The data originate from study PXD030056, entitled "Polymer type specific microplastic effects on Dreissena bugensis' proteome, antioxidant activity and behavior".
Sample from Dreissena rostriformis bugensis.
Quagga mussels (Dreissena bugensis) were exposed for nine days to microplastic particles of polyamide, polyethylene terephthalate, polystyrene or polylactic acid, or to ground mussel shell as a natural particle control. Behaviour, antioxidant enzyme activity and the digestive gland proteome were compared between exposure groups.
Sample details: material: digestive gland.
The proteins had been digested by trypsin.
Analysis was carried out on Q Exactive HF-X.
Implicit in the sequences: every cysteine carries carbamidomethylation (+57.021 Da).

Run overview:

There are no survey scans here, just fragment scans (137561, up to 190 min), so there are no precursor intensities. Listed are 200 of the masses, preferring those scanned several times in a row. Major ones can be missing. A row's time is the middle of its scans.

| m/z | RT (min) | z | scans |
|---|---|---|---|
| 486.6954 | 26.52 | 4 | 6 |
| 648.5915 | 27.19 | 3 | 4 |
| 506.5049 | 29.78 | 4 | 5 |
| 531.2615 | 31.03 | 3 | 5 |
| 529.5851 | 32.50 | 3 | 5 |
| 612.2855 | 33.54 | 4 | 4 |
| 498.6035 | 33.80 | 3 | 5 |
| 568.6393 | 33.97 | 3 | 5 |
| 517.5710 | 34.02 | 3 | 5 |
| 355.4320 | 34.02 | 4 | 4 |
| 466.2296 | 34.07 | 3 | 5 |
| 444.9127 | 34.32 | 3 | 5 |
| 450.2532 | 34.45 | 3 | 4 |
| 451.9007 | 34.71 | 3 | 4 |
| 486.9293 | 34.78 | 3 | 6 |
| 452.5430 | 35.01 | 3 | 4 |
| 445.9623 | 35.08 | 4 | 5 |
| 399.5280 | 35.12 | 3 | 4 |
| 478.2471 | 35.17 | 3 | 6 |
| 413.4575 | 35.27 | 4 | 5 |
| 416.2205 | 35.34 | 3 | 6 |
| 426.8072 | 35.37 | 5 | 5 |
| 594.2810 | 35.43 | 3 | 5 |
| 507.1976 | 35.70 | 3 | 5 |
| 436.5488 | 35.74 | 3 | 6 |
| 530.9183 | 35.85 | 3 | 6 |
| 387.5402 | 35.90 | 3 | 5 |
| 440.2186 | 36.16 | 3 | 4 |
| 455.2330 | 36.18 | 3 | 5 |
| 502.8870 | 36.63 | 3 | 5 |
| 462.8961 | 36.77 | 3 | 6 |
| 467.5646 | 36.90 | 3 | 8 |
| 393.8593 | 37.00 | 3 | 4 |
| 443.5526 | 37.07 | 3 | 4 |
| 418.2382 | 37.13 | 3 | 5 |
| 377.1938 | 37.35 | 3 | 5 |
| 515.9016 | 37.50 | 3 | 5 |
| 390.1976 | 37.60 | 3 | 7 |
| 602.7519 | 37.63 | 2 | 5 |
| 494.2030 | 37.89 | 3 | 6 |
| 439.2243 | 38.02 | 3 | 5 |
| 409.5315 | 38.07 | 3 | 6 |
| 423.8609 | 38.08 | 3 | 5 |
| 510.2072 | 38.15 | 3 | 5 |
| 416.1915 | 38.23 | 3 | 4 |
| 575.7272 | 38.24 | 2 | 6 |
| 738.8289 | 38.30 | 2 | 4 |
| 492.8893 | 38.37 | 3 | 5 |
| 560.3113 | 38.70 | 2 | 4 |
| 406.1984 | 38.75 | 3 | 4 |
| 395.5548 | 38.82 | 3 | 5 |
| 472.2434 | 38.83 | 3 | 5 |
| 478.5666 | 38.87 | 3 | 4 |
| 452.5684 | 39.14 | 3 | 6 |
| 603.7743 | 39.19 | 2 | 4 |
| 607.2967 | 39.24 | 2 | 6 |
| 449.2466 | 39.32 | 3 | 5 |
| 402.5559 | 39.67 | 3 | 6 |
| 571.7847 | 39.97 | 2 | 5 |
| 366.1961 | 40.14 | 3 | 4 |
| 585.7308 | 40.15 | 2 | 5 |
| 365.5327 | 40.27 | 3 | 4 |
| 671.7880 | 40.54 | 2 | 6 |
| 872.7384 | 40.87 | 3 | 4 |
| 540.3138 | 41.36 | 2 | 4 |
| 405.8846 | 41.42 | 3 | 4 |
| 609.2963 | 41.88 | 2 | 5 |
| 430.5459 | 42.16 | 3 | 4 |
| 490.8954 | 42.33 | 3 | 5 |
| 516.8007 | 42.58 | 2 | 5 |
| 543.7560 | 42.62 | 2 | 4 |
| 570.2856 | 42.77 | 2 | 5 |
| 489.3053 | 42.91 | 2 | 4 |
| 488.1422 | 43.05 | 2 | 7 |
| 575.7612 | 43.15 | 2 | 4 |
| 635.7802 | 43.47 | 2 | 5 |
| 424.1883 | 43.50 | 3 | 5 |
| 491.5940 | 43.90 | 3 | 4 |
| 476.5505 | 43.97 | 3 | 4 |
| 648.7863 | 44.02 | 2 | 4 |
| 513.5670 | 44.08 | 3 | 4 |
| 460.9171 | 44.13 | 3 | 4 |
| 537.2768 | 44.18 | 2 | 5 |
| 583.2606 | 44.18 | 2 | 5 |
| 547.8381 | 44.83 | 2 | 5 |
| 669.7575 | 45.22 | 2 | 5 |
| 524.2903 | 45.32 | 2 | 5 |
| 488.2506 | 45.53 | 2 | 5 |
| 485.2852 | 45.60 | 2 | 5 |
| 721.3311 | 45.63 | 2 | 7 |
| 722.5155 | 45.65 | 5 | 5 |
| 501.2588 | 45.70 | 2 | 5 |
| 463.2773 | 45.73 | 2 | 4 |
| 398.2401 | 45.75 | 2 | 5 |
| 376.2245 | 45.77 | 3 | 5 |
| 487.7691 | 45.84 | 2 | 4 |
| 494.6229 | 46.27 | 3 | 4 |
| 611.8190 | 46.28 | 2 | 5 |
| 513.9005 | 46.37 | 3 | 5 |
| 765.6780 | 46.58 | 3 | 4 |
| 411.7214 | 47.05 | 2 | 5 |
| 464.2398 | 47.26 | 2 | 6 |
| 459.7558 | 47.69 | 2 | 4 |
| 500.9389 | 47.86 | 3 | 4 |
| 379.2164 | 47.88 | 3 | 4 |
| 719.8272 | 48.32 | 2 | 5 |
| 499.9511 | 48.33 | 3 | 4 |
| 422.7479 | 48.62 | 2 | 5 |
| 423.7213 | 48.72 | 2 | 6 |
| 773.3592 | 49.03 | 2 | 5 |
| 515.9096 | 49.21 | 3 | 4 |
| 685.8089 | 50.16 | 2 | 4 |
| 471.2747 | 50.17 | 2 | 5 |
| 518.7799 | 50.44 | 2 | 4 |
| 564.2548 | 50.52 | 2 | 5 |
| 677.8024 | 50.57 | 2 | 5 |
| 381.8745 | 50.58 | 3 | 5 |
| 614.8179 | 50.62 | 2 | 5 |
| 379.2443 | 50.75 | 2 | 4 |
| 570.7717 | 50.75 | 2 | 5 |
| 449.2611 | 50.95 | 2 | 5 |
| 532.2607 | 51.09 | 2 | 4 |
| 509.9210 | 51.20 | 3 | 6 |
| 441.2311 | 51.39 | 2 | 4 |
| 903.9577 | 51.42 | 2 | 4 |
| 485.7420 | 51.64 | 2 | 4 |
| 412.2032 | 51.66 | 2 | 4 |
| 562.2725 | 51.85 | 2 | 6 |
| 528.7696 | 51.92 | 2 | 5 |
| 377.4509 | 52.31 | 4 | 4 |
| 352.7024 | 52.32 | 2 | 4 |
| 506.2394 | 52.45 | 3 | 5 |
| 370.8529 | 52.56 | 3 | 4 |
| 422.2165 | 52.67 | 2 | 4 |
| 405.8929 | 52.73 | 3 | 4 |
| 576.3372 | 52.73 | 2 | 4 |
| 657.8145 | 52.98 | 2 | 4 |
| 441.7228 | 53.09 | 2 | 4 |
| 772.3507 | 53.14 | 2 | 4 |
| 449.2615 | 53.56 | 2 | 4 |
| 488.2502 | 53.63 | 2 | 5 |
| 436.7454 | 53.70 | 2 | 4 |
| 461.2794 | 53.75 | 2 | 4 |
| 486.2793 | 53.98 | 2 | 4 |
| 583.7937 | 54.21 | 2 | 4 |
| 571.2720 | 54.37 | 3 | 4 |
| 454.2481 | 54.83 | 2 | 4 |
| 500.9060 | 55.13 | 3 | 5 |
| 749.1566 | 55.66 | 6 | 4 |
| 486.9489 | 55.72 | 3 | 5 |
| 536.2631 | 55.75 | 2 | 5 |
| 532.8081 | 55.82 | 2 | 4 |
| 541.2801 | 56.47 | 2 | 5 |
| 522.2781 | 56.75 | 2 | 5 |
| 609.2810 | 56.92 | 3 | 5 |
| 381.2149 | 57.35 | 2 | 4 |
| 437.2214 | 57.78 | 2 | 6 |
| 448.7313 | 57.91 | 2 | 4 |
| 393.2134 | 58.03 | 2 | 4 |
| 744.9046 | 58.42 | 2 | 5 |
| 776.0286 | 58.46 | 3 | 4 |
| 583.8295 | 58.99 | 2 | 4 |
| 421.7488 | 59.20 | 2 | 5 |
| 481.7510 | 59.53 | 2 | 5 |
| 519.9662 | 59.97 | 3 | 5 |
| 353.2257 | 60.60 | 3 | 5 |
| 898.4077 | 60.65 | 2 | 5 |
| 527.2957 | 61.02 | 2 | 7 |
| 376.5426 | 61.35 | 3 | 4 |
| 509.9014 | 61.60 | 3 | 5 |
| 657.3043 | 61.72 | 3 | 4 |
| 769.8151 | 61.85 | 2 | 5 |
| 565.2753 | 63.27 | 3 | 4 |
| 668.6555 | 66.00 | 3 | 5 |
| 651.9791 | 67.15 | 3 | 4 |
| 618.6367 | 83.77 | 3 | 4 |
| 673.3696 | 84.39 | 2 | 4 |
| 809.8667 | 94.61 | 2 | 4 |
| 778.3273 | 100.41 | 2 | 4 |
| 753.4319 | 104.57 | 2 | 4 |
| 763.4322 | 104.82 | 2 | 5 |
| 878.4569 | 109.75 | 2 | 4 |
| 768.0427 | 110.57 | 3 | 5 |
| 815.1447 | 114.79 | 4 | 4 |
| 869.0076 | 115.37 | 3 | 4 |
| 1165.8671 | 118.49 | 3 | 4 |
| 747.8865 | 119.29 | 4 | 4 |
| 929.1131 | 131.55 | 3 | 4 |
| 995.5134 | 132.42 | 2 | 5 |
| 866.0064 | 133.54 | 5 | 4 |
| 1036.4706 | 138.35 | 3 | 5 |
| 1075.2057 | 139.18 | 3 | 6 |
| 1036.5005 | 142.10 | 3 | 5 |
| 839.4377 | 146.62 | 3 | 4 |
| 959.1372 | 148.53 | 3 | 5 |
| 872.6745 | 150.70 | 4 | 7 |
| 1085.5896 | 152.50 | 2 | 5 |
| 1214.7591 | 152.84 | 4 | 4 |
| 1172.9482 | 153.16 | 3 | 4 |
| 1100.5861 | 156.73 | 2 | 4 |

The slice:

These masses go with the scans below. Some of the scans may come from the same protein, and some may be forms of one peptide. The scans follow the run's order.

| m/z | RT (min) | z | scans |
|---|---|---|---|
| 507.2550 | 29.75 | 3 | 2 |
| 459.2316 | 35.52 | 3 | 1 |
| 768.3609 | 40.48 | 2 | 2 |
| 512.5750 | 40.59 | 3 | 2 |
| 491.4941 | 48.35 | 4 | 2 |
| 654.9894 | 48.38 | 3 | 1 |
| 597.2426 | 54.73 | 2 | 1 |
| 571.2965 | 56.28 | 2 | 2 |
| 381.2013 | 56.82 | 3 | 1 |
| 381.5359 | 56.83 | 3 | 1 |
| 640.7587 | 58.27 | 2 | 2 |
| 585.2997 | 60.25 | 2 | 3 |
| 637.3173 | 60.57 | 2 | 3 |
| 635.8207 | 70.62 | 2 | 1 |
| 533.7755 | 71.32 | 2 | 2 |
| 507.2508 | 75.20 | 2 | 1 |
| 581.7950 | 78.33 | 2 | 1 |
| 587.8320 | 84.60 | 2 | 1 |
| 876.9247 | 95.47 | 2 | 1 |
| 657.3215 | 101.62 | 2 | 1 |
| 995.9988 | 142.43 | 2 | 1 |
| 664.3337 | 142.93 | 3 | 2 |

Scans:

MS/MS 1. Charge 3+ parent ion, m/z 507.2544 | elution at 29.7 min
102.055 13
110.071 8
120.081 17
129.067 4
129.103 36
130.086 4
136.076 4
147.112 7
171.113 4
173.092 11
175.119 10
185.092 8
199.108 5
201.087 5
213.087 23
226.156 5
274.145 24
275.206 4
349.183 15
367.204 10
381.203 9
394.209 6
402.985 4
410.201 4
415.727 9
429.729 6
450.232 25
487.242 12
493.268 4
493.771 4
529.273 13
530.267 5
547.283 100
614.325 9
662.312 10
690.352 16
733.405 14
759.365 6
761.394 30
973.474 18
Candidate peptides: no reliable match

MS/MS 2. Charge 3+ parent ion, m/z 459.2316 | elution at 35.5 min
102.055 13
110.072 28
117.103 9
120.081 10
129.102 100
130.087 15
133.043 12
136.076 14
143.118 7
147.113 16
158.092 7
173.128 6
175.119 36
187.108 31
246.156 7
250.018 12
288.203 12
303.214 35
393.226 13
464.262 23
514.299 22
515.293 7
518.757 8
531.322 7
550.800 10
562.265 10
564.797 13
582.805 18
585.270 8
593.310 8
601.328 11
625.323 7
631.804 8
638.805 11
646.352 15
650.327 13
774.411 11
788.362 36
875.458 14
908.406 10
Candidate peptides:
* IGGGSETQDLDKR (prob. 0.99)
Peak assignments: 102.055 -> E immonium, 143.118 -> a_2, 158.092 -> y_1-NH3, 175.119 -> y_1, 303.214 -> y_2, 514.299 -> y_4-NH3, 531.322 -> y_4, 631.804 -> y_12^2+, 646.352 -> y_5, 774.411 -> y_6, 875.458 -> y_7

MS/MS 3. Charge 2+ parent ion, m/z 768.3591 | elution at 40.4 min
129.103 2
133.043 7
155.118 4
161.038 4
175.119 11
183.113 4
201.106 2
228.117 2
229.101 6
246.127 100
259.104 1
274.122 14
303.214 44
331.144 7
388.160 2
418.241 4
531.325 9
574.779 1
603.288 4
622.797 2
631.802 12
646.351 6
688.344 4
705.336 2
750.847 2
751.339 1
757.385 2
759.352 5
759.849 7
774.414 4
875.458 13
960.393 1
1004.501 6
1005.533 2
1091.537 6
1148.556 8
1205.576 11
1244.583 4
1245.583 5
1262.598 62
Against scan 2, the neutral mass is about 160.03 Da heavier. Recurring here: scan 2's y_1, y_2, y_4, y_5, y_6, y_7 and y_12^2+.
Candidate peptides:
* CIGGGSETQDLDKR (prob. 0.99)
Peak assignments: 133.043 -> a_1, 175.119 -> y_1, 246.127 -> a_2, 259.104 -> internal GGGS, 274.122 -> b_2, 303.214 -> y_2, 331.144 -> b_3, 418.241 -> y_3, 531.325 -> y_4, 574.779 -> y_10^2+, 603.288 -> y_11^2+, 622.797 -> y_12-H2O^2+, 631.802 -> y_12^2+, 646.351 -> y_5, 688.344 -> y_13^2+, 757.385 -> y_6-NH3, 759.352 -> precursor-H2O^2+, 759.849 -> precursor-NH3^2+, 774.414 -> y_6, 875.458 -> y_7, 1004.501 -> y_8, 1091.537 -> y_9, 1148.556 -> y_10, 1205.576 -> y_11, 1244.583 -> y_12-H2O, 1245.583 -> y_12-H2O M+1, 1262.598 -> y_12

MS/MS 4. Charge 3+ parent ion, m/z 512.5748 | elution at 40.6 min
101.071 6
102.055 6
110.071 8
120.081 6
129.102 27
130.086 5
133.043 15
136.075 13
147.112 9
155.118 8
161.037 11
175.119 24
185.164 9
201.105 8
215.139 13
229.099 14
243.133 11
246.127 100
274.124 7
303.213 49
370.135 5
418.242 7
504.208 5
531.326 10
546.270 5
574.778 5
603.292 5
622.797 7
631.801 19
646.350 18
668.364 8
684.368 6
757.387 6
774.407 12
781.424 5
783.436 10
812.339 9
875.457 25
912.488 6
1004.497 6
Same neutral mass as scan 3, in a different charge state and at about the same time. Shared peaks include scan 3's y_4, y_5, y_6, y_7, y_8, y_10^2+, y_11^2+ and y_12^2+.
Candidate peptides:
* CIGGGSETQDLDKR (prob. 0.99)
Peak assignments: 101.071 -> Q immonium, 102.055 -> E immonium, 133.043 -> a_1, 175.119 -> y_1, 246.127 -> a_2, 274.124 -> b_2, 303.213 -> y_2, 418.242 -> y_3, 531.326 -> y_4, 546.270 -> y_9^2+, 574.778 -> y_10^2+, 603.292 -> y_11^2+, 622.797 -> y_12-H2O^2+, 631.801 -> y_12^2+, 646.350 -> y_5, 757.387 -> y_6-NH3, 774.407 -> y_6, 875.457 -> y_7, 1004.497 -> y_8

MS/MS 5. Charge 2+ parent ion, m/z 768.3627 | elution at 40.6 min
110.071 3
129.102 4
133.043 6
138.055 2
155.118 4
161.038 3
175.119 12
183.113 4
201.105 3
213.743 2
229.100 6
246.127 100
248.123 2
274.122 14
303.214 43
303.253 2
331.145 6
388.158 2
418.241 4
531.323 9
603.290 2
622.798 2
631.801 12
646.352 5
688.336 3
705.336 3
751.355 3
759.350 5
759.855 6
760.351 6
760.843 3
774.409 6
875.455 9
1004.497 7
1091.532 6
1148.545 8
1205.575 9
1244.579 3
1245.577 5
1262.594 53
Same precursor as scan 3 and at about the same time. The peaks in common include that scan's y_8, y_9, y_10, y_11, y_11^2+, y_12, y_12^2+ and y_13^2+.
Candidate peptides:
* CIGGGSETQDLDKR (prob. 0.99)
Peak assignments: 133.043 -> a_1, 175.119 -> y_1, 246.127 -> a_2, 274.122 -> b_2, 303.214 -> y_2, 331.145 -> b_3, 418.241 -> y_3, 531.323 -> y_4, 603.290 -> y_11^2+, 622.798 -> y_12-H2O^2+, 631.801 -> y_12^2+, 646.352 -> y_5, 688.336 -> y_13^2+, 759.350 -> precursor-H2O^2+, 759.855 -> precursor-H2O^2+ M+1, 760.351 -> precursor-H2O^2+ M+2, 774.409 -> y_6, 875.455 -> y_7, 1004.497 -> y_8, 1091.532 -> y_9, 1148.545 -> y_10, 1205.575 -> y_11, 1244.579 -> y_12-H2O, 1245.577 -> y_12-NH3, 1262.594 -> y_12

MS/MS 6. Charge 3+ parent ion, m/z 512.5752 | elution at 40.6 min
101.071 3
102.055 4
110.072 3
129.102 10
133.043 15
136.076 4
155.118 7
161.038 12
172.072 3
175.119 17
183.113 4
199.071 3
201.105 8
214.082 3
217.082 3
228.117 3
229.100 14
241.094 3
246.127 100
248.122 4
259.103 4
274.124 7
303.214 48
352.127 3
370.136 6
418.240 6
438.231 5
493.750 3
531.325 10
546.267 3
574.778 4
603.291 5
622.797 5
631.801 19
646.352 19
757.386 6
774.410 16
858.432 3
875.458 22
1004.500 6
Same neutral mass as scan 3, in a different charge state and at about the same time. Shared peaks include that scan's y_4, y_5, y_6, y_7, y_8, y_10^2+, y_11^2+ and y_12^2+.
Candidate peptides:
* CIGGGSETQDLDKR (prob. 0.99)
Peak assignments: 101.071 -> Q immonium, 102.055 -> E immonium, 133.043 -> a_1, 172.072 -> internal GGG, 175.119 -> y_1, 199.071 -> internal SE-H2O, 217.082 -> internal SE, 246.127 -> a_2, 259.103 -> internal GGGS, 274.124 -> b_2, 303.214 -> y_2, 418.240 -> y_3, 438.231 -> y_7^2+, 493.750 -> y_8-H2O^2+, 531.325 -> y_4, 546.267 -> y_9^2+, 574.778 -> y_10^2+, 603.291 -> y_11^2+, 622.797 -> y_12-H2O^2+, 631.801 -> y_12^2+, 646.352 -> y_5, 757.386 -> y_6-NH3, 774.410 -> y_6, 858.432 -> y_7-NH3, 875.458 -> y_7, 1004.500 -> y_8

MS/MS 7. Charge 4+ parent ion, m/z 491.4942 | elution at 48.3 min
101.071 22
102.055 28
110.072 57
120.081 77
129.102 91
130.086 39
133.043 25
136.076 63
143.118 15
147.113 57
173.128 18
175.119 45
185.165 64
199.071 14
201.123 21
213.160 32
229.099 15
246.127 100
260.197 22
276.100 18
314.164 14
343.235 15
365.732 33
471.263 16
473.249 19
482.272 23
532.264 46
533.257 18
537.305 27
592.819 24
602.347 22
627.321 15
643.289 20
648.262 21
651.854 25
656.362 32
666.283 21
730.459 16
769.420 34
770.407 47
Candidate peptides:
* CIGGGSETQDLDKRGELK (prob. 0.90)
Peak assignments: 101.071 -> Q immonium, 102.055 -> E immonium, 129.102 -> y_1-H2O, 130.086 -> y_1-NH3, 133.043 -> a_1, 147.113 -> y_1, 246.127 -> a_2, 260.197 -> y_2, 365.732 -> y_6^2+, 537.305 -> y_9^2+, 592.819 -> y_10-NH3^2+, 651.854 -> y_11^2+, 730.459 -> y_6

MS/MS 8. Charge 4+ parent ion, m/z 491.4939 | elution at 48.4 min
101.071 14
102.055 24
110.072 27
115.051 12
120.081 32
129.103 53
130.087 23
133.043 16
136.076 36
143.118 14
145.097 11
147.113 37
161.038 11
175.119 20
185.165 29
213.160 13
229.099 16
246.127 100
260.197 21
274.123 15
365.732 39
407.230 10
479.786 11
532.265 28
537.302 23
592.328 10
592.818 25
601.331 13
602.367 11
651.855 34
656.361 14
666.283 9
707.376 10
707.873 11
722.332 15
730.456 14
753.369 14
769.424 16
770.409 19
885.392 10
Same precursor as scan 7 and at about the same time. Recurring here: that scan's y_1, y_2, y_6, y_6^2+, y_9^2+ and y_11^2+.
Candidate peptides:
* CIGGGSETQDLDKRGELK (prob. 0.99)
Peak assignments: 101.071 -> Q immonium, 102.055 -> E immonium, 115.051 -> internal GG, 129.103 -> y_1-H2O, 130.087 -> y_1-NH3, 133.043 -> a_1, 147.113 -> y_1, 246.127 -> a_2, 260.197 -> y_2, 274.123 -> b_2, 365.732 -> y_6^2+, 479.786 -> y_8^2+, 537.302 -> y_9^2+, 592.328 -> y_10-H2O^2+, 592.818 -> y_10-NH3^2+, 601.331 -> y_10^2+, 602.367 -> y_5, 651.855 -> y_11^2+, 707.376 -> y_12-H2O^2+, 707.873 -> y_12-H2O^2+ M+1, 730.456 -> y_6

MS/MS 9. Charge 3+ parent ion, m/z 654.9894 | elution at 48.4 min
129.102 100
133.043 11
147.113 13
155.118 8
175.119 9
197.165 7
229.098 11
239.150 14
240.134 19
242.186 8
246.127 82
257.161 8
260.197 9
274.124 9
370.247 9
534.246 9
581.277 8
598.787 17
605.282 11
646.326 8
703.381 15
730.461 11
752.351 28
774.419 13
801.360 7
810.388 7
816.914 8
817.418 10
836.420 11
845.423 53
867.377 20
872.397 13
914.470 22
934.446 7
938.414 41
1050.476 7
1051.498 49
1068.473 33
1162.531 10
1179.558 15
The same neutral mass as scan 8, in a different charge state and at about the same time. Recurring here: that scan's b_2, y_1, y_2 and y_6.
Candidate peptides:
* CIGGGSETQDLDKRGELK (prob. 0.90)
Peak assignments: 129.102 -> y_1-H2O, 133.043 -> a_1, 147.113 -> y_1, 242.186 -> y_2-H2O, 246.127 -> a_2, 260.197 -> y_2, 274.124 -> b_2, 730.461 -> y_6, 816.914 -> y_15^2+, 817.418 -> y_15^2+ M+1, 836.420 -> y_16-H2O^2+, 845.423 -> y_16^2+
Likely co-fragmented peptide: KQIADFAAQCR, charge 2, m/z 654.33; its peaks: 175.119 -> y_1, 257.161 -> b_2, 370.247 -> b_3, 534.246 -> y_4, 605.282 -> y_5, 703.381 -> b_6, 752.351 -> y_6, 774.419 -> b_7, 867.377 -> y_7, 938.414 -> y_8, 1051.498 -> y_9, 1179.558 -> y_10

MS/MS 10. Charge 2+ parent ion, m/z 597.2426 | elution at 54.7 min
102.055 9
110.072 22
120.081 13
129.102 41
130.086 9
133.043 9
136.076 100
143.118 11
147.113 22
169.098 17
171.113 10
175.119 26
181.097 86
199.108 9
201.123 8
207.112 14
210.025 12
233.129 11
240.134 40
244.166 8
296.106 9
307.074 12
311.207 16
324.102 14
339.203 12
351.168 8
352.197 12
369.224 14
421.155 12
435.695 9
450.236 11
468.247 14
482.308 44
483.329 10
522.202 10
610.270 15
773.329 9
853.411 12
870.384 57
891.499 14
Candidate peptides:
* YCPYCTMAK (prob. 0.99)
Peak assignments: 129.102 -> y_1-H2O, 130.086 -> y_1-NH3, 133.043 -> C(cam) immonium, 136.076 -> Y immonium, 147.113 -> y_1, 201.123 -> y_2-NH3, 296.106 -> a_2, 324.102 -> b_2, 421.155 -> b_3, 435.695 -> y_7^2+, 450.236 -> y_4, 522.202 -> internal PYCT, 610.270 -> y_5, 773.329 -> y_6, 870.384 -> y_7

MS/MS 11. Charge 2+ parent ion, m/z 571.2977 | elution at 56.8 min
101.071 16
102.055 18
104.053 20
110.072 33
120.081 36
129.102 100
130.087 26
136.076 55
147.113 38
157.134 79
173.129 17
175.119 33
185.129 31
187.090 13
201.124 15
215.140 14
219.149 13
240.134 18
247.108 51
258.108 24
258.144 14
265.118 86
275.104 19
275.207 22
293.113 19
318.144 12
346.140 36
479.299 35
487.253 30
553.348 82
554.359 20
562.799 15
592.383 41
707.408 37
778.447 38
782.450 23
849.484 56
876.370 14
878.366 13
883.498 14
Candidate peptides:
* EYAADIGFKK (prob. 0.99)
Peak assignments: 102.055 -> a_1, 120.081 -> F immonium, 129.102 -> y_1-H2O, 130.087 -> y_1-NH3, 136.076 -> Y immonium, 147.113 -> y_1, 258.108 -> internal AAD, 265.118 -> a_2, 275.104 -> b_2-H2O, 275.207 -> y_2, 293.113 -> b_2, 346.140 -> b_3-H2O, 479.299 -> y_4, 592.383 -> y_5, 707.408 -> y_6, 778.447 -> y_7, 849.484 -> y_8

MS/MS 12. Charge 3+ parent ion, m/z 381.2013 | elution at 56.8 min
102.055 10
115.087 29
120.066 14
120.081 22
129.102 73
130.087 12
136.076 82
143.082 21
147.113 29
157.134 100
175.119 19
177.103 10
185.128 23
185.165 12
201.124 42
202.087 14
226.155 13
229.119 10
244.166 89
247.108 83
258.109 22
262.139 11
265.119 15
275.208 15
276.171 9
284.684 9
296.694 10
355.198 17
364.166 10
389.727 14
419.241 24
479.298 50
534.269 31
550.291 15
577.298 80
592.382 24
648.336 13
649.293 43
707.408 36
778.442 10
The same neutral mass as scan 11, at another charge and at about the same time. Recurring here: that scan's y_1, y_2, y_4, y_5, y_6 and y_7.
Candidate peptides:
* EYAADIGFKK (prob. 0.99)
Peak assignments: 102.055 -> a_1, 120.081 -> F immonium, 129.102 -> y_1-H2O, 130.087 -> y_1-NH3, 136.076 -> Y immonium, 147.113 -> y_1, 258.109 -> internal AAD, 265.119 -> a_2, 275.208 -> y_2, 296.694 -> y_5^2+, 389.727 -> y_7^2+, 479.298 -> y_4, 592.382 -> y_5, 707.408 -> y_6, 778.442 -> y_7

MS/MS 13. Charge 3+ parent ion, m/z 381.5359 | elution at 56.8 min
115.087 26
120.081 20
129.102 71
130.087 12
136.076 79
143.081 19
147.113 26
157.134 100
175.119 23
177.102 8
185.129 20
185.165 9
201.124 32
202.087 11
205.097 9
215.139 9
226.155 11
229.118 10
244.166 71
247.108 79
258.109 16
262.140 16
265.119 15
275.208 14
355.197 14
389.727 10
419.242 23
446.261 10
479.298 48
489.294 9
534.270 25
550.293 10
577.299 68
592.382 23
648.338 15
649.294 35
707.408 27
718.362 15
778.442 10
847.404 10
Candidate peptides:
* EYAADIGFKK with an M+1 precursor (prob. 0.99)
Peak assignments: 120.081 -> F immonium, 129.102 -> y_1-H2O, 130.087 -> y_1-NH3, 136.076 -> Y immonium, 147.113 -> y_1, 258.109 -> internal AAD, 265.119 -> a_2, 275.208 -> y_2, 389.727 -> y_7^2+, 479.298 -> y_4, 592.382 -> y_5, 707.408 -> y_6, 778.442 -> y_7

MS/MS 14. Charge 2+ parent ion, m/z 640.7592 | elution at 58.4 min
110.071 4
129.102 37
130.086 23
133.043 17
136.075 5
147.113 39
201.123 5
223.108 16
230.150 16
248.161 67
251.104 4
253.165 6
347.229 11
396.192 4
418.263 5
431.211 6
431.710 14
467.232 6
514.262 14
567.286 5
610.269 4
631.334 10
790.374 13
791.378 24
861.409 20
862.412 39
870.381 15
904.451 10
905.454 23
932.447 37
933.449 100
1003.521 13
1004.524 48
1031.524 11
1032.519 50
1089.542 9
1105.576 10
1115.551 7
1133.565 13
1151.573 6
Compared with scan 10, the neutral mass is about 87.03 Da heavier. The peaks in common include scan 10's y_1, y_5 and y_7.
Candidate peptides:
* SYCPYCTMAK (prob. 0.90)
Peak assignments: 129.102 -> y_1-H2O, 130.086 -> y_1-NH3, 133.043 -> C(cam) immonium, 136.075 -> Y immonium, 147.113 -> y_1, 201.123 -> y_2-NH3, 223.108 -> a_2, 251.104 -> b_2, 610.269 -> y_5, 870.381 -> y_7

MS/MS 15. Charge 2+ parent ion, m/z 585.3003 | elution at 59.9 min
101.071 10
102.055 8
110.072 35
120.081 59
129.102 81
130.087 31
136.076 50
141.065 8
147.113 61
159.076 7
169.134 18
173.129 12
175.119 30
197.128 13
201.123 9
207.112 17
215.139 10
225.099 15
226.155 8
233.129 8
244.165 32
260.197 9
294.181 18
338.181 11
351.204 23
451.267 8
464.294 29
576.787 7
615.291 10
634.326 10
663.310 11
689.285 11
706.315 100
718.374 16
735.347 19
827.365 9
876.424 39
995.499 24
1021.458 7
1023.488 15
Candidate peptides:
* REYAADIGFK (prob. 0.85)
Peak assignments: 102.055 -> E immonium, 120.081 -> F immonium, 129.102 -> y_1-H2O, 130.087 -> y_1-NH3, 136.076 -> Y immonium, 147.113 -> y_1, 294.181 -> y_2, 351.204 -> y_3, 464.294 -> y_4, 576.787 -> precursor-NH3^2+, 689.285 -> b_6-NH3, 706.315 -> b_6, 876.424 -> b_8, 995.499 -> y_9-H2O, 1023.488 -> b_9

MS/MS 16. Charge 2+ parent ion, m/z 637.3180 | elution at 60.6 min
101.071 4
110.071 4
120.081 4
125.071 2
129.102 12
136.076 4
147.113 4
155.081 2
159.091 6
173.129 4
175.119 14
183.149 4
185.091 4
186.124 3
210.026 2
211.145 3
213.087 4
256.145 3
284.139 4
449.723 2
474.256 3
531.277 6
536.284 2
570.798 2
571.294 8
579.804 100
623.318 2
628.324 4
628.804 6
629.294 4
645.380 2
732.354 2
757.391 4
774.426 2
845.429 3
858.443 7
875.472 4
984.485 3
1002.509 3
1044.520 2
Candidate peptides: unidentified

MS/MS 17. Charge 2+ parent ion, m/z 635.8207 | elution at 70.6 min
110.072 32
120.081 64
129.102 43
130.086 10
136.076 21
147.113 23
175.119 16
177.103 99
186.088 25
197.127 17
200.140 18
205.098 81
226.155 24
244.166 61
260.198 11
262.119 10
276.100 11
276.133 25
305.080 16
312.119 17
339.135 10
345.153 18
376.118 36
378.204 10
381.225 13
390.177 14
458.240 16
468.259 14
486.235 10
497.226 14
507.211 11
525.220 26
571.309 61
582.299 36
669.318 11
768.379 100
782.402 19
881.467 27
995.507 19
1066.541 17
Candidate peptides:
* GFANIWNSHPK (prob. 0.99)
Peak assignments: 110.072 -> H immonium, 120.081 -> F immonium, 129.102 -> y_1-H2O, 130.086 -> y_1-NH3, 147.113 -> y_1, 177.103 -> a_2, 186.088 -> internal AN, 205.098 -> b_2, 226.155 -> y_2-H2O, 244.166 -> y_2, 276.133 -> b_3, 381.225 -> y_3, 390.177 -> b_4, 468.259 -> y_4, 486.235 -> b_5-NH3, 525.220 -> internal WNSH, 582.299 -> y_5, 768.379 -> y_6, 881.467 -> y_7, 995.507 -> y_8, 1066.541 -> y_9

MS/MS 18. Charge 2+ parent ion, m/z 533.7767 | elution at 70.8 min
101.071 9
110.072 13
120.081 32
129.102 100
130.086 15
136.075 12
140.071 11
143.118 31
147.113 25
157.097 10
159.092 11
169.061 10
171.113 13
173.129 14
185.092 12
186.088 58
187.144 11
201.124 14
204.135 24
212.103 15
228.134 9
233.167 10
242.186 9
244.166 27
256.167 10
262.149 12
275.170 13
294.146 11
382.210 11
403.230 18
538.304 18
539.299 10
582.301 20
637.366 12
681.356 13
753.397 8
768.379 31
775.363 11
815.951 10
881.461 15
Compared with scan 17, this peptide measures about 204.09 Da lighter. Recurring here: scan 17's y_1, y_2, y_5, y_6 and y_7. Moved by the same mass: scan 17's b_4 to 186.088 (b_2 here).
Candidate peptides:
* ANIWNSHPK (prob. 0.99)
Peak assignments: 110.072 -> H immonium, 129.102 -> y_1-H2O, 130.086 -> y_1-NH3, 147.113 -> y_1, 159.092 -> W immonium, 169.061 -> b_2-NH3, 186.088 -> b_2, 244.166 -> y_2, 582.301 -> y_5, 768.379 -> y_6, 881.461 -> y_7

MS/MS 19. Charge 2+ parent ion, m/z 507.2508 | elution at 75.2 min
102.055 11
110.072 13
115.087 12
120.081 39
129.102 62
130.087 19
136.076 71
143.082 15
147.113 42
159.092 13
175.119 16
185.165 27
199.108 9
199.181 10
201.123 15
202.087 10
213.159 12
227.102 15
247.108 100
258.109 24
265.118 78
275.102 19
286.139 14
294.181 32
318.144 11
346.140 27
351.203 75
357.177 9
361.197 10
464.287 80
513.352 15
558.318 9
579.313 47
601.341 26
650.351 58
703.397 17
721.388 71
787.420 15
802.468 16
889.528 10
Relative to scan 11, the neutral mass is about 128.09 Da lighter. Shared peaks include scan 11's y_1. Shifted by that mass: that scan's y_4 to 351.203 (y_3 here), y_5 to 464.287 (y_4 here), y_6 to 579.313 (y_5 here), y_7 to 650.351 (y_6 here), y_8 to 721.388 (y_7 here).
Candidate peptides:
* EYAADIGFK (prob. 0.99)
Peak assignments: 102.055 -> a_1, 115.087 -> internal AA-CO, 120.081 -> F immonium, 129.102 -> y_1-H2O, 130.087 -> y_1-NH3, 136.076 -> Y immonium, 143.082 -> internal AA, 147.113 -> y_1, 258.109 -> internal AAD, 265.118 -> a_2, 275.102 -> b_2-H2O, 286.139 -> internal DIG, 294.181 -> y_2, 346.140 -> b_3-H2O, 351.203 -> y_3, 357.177 -> internal ADIG, 361.197 -> y_7^2+, 464.287 -> y_4, 579.313 -> y_5, 650.351 -> y_6, 721.388 -> y_7

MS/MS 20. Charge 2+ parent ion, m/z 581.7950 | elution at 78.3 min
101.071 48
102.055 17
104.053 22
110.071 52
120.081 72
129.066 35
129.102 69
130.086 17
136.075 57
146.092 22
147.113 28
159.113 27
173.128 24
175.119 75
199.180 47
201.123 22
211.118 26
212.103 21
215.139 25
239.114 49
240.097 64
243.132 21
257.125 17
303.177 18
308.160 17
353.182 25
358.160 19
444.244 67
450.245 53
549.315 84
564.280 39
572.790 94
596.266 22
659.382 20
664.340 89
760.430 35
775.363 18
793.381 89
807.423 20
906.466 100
Candidate peptides:
* QQLEDVFQR (prob. 0.99)
Peak assignments: 101.071 -> a_1, 102.055 -> E immonium, 120.081 -> F immonium, 175.119 -> y_1, 215.139 -> internal LE-CO, 239.114 -> b_2-H2O, 240.097 -> b_2-NH3, 243.132 -> internal LE, 257.125 -> b_2, 303.177 -> y_2, 353.182 -> b_3-NH3, 358.160 -> internal LED, 450.245 -> y_3, 549.315 -> y_4, 572.790 -> precursor-H2O^2+, 596.266 -> b_5-H2O, 664.340 -> y_5, 793.381 -> y_6, 906.466 -> y_7

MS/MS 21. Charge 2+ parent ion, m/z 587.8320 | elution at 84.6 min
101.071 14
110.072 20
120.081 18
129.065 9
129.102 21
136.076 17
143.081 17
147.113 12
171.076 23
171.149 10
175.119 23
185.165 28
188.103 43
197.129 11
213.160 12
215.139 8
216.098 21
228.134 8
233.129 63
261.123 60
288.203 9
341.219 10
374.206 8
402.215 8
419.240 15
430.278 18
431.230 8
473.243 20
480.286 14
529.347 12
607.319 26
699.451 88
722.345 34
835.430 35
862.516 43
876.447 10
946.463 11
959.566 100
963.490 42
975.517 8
Candidate peptides:
* NTPYIGVVVGR (prob. 0.99)
Peak assignments: 136.076 -> Y immonium, 175.119 -> y_1, 188.103 -> a_2, 216.098 -> b_2, 374.206 -> internal PYI, 430.278 -> y_4, 431.230 -> internal PYIG, 480.286 -> y_9^2+, 529.347 -> y_5, 699.451 -> y_7, 862.516 -> y_8, 959.566 -> y_9

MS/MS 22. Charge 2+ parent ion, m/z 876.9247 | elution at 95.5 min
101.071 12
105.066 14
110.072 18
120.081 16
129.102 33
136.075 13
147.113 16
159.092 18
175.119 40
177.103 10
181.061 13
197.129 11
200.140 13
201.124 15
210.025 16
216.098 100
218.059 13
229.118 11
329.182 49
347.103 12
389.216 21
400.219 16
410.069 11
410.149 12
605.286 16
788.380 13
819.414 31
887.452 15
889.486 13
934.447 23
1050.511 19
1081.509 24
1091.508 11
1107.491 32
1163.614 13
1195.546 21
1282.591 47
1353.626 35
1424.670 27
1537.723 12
Candidate peptides:
* SQLAASNFDTITDVDR (prob. 0.99)
Peak assignments: 101.071 -> Q immonium, 120.081 -> F immonium, 175.119 -> y_1, 216.098 -> b_2, 329.182 -> b_3, 389.216 -> y_3, 400.219 -> b_4, 605.286 -> y_5, 934.447 -> y_8, 1081.509 -> y_9, 1195.546 -> y_10, 1282.591 -> y_11, 1353.626 -> y_12, 1424.670 -> y_13

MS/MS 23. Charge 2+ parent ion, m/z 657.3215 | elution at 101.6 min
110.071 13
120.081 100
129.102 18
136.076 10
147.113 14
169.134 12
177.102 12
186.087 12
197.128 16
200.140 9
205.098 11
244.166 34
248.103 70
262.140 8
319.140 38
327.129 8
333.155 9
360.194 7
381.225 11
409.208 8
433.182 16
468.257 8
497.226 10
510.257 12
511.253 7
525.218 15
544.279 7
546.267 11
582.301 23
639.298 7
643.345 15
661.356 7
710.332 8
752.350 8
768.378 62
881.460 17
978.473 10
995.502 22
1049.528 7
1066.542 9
Compared with scan 17, this peptide measures about 43.00 Da heavier. Shared peaks include that scan's y_2, y_3, y_4, y_5, y_6, y_7, y_8 and y_9. Moved by the same mass: that scan's b_2 to 248.103, b_3 to 319.140, b_4 to 433.182.
Candidate peptides:
* (+43.01)-GFANIWNSHPK (prob. 0.90)
Peak assignments: 110.071 -> H immonium, 120.081 -> F immonium, 129.102 -> y_1-H2O, 147.113 -> y_1, 186.087 -> internal AN, 244.166 -> y_2, 248.103 -> b_2, 319.140 -> b_3, 333.155 -> internal FAN, 381.225 -> y_3, 433.182 -> b_4, 468.257 -> y_4, 525.218 -> internal WNSH, 546.267 -> b_5, 582.301 -> y_5, 768.378 -> y_6, 881.460 -> y_7, 978.473 -> y_8-NH3, 995.502 -> y_8, 1066.542 -> y_9

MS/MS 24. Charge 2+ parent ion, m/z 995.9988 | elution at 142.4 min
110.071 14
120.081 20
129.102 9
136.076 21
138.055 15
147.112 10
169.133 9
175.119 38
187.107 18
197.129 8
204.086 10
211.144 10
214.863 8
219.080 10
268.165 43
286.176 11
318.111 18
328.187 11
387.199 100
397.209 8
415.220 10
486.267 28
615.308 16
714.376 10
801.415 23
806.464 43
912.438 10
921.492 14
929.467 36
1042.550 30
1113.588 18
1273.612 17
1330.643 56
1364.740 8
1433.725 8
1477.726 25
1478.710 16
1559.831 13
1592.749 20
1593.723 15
Candidate peptides:
* VSVLDFGCAIQSVEVPDR (prob. 0.99)
Peak assignments: 120.081 -> F immonium, 169.133 -> internal VP-CO, 175.119 -> y_1, 187.107 -> b_2, 197.129 -> internal VP, 268.165 -> b_3-H2O, 286.176 -> b_3, 328.187 -> internal VLD, 387.199 -> y_3, 415.220 -> internal SVLD, 486.267 -> y_4, 615.308 -> y_5, 714.376 -> y_6, 801.415 -> y_7, 912.438 -> y_8-NH3, 929.467 -> y_8, 1042.550 -> y_9, 1113.588 -> y_10, 1273.612 -> y_11, 1330.643 -> y_12, 1477.726 -> y_13, 1592.749 -> y_14

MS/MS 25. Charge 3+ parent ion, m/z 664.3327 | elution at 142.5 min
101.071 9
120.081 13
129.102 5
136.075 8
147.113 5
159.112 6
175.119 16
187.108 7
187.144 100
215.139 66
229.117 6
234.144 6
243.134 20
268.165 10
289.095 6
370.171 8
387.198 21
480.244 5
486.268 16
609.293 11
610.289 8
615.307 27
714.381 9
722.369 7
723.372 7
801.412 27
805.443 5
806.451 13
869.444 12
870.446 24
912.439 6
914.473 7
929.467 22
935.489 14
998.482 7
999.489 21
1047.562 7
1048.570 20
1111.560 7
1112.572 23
Same neutral mass as scan 24, in a different charge state and at about the same time. Shared peaks include that scan's b_2, y_1, y_3, y_4, y_5, y_6, y_7 and y_8.
Candidate peptides:
* VSVLDFGCAIQSVEVPDR (prob. 0.90)
Peak assignments: 101.071 -> Q immonium, 120.081 -> F immonium, 159.112 -> a_2, 175.119 -> y_1, 187.108 -> b_2, 268.165 -> b_3-H2O, 289.095 -> internal GCA, 370.171 -> y_3-NH3, 387.198 -> y_3, 486.268 -> y_4, 615.307 -> y_5, 714.381 -> y_6, 801.412 -> y_7, 912.439 -> y_8-NH3, 929.467 -> y_8

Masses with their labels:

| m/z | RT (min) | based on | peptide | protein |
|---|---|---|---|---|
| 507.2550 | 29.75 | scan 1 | not assigned | - |
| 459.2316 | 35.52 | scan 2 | IGGGSETQDLDKR | Glutaredoxin domain-containing protein (A0A9D4KCV2) |
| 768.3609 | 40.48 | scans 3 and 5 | CIGGGSETQDLDKR | Glutaredoxin domain-containing protein (A0A9D4KCV2) |
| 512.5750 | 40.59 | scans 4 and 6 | CIGGGSETQDLDKR | Glutaredoxin domain-containing protein (A0A9D4KCV2) |
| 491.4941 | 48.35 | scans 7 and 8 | CIGGGSETQDLDKRGELK | Glutaredoxin domain-containing protein (A0A9D4KCV2) |
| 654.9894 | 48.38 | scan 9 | CIGGGSETQDLDKRGELK | Glutaredoxin domain-containing protein (A0A9D4KCV2) |
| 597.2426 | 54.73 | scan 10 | YCPYCTMAK | Glutaredoxin domain-containing protein (A0A9D4KCV2) |
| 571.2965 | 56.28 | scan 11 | EYAADIGFKK | Small ribosomal subunit protein uS14 (A0A9D4KWK6) |
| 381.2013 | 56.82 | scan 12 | EYAADIGFKK | Small ribosomal subunit protein uS14 (A0A9D4KWK6) |
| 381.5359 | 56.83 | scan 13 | EYAADIGFKK with an M+1 precursor | Small ribosomal subunit protein uS14 (A0A9D4KWK6) |
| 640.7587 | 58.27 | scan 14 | SYCPYCTMAK | Glutaredoxin domain-containing protein (A0A9D4KCV2) |
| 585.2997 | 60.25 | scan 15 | REYAADIGFK | Small ribosomal subunit protein uS14 (A0A9D4KWK6) |
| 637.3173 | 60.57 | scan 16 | not assigned | - |
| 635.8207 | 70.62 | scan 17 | GFANIWNSHPK | Small ribosomal subunit protein uS14 (A0A9D4KWK6) |
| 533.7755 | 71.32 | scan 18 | ANIWNSHPK | Small ribosomal subunit protein uS14 (A0A9D4KWK6) |
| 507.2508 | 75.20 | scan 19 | EYAADIGFK | Small ribosomal subunit protein uS14 (A0A9D4KWK6) |
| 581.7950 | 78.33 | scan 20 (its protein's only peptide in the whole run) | QQLEDVFQR | PLD phosphodiesterase domain-containing protein (A0A9D4KU89) (rests on one peptide) |
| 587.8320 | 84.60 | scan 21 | NTPYIGVVVGR | Aldose 1-epimerase (A0A9D4R1H6) |
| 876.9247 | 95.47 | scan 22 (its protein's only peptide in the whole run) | SQLAASNFDTITDVDR | GST N-terminal domain-containing protein (A0A9D4GVU1) (rests on one peptide) |
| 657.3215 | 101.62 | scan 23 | (+43.01)-GFANIWNSHPK | Small ribosomal subunit protein uS14 (A0A9D4KWK6) |
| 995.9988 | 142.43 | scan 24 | VSVLDFGCAIQSVEVPDR | Aldose 1-epimerase (A0A9D4R1H6) |
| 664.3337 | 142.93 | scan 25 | VSVLDFGCAIQSVEVPDR | Aldose 1-epimerase (A0A9D4R1H6) |

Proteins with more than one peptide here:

- Scans 2, 3, 4, 5, 6, 7, 8, 9, 10 and 14: 5 peptides of Glutaredoxin domain-containing protein (DPMN_110879, A0A9D4KCV2, Dreissena polymorpha). These scans cover residues 23-32 and 84-101 of its 106 residues.
- Scans 11, 12, 13, 15, 17, 18, 19 and 23: 5 peptides of Small ribosomal subunit protein uS14 (DPMN_088642, A0A9D4KWK6, Dreissena polymorpha). These scans cover residues 2-12 and 44-54 of its 56 residues.
- Scans 21, 24 and 25: 2 peptides of Aldose 1-epimerase (DPMN_094063, A0A9D4R1H6, Dreissena polymorpha). These scans cover residues 32-49 and 69-79 of its 345 residues.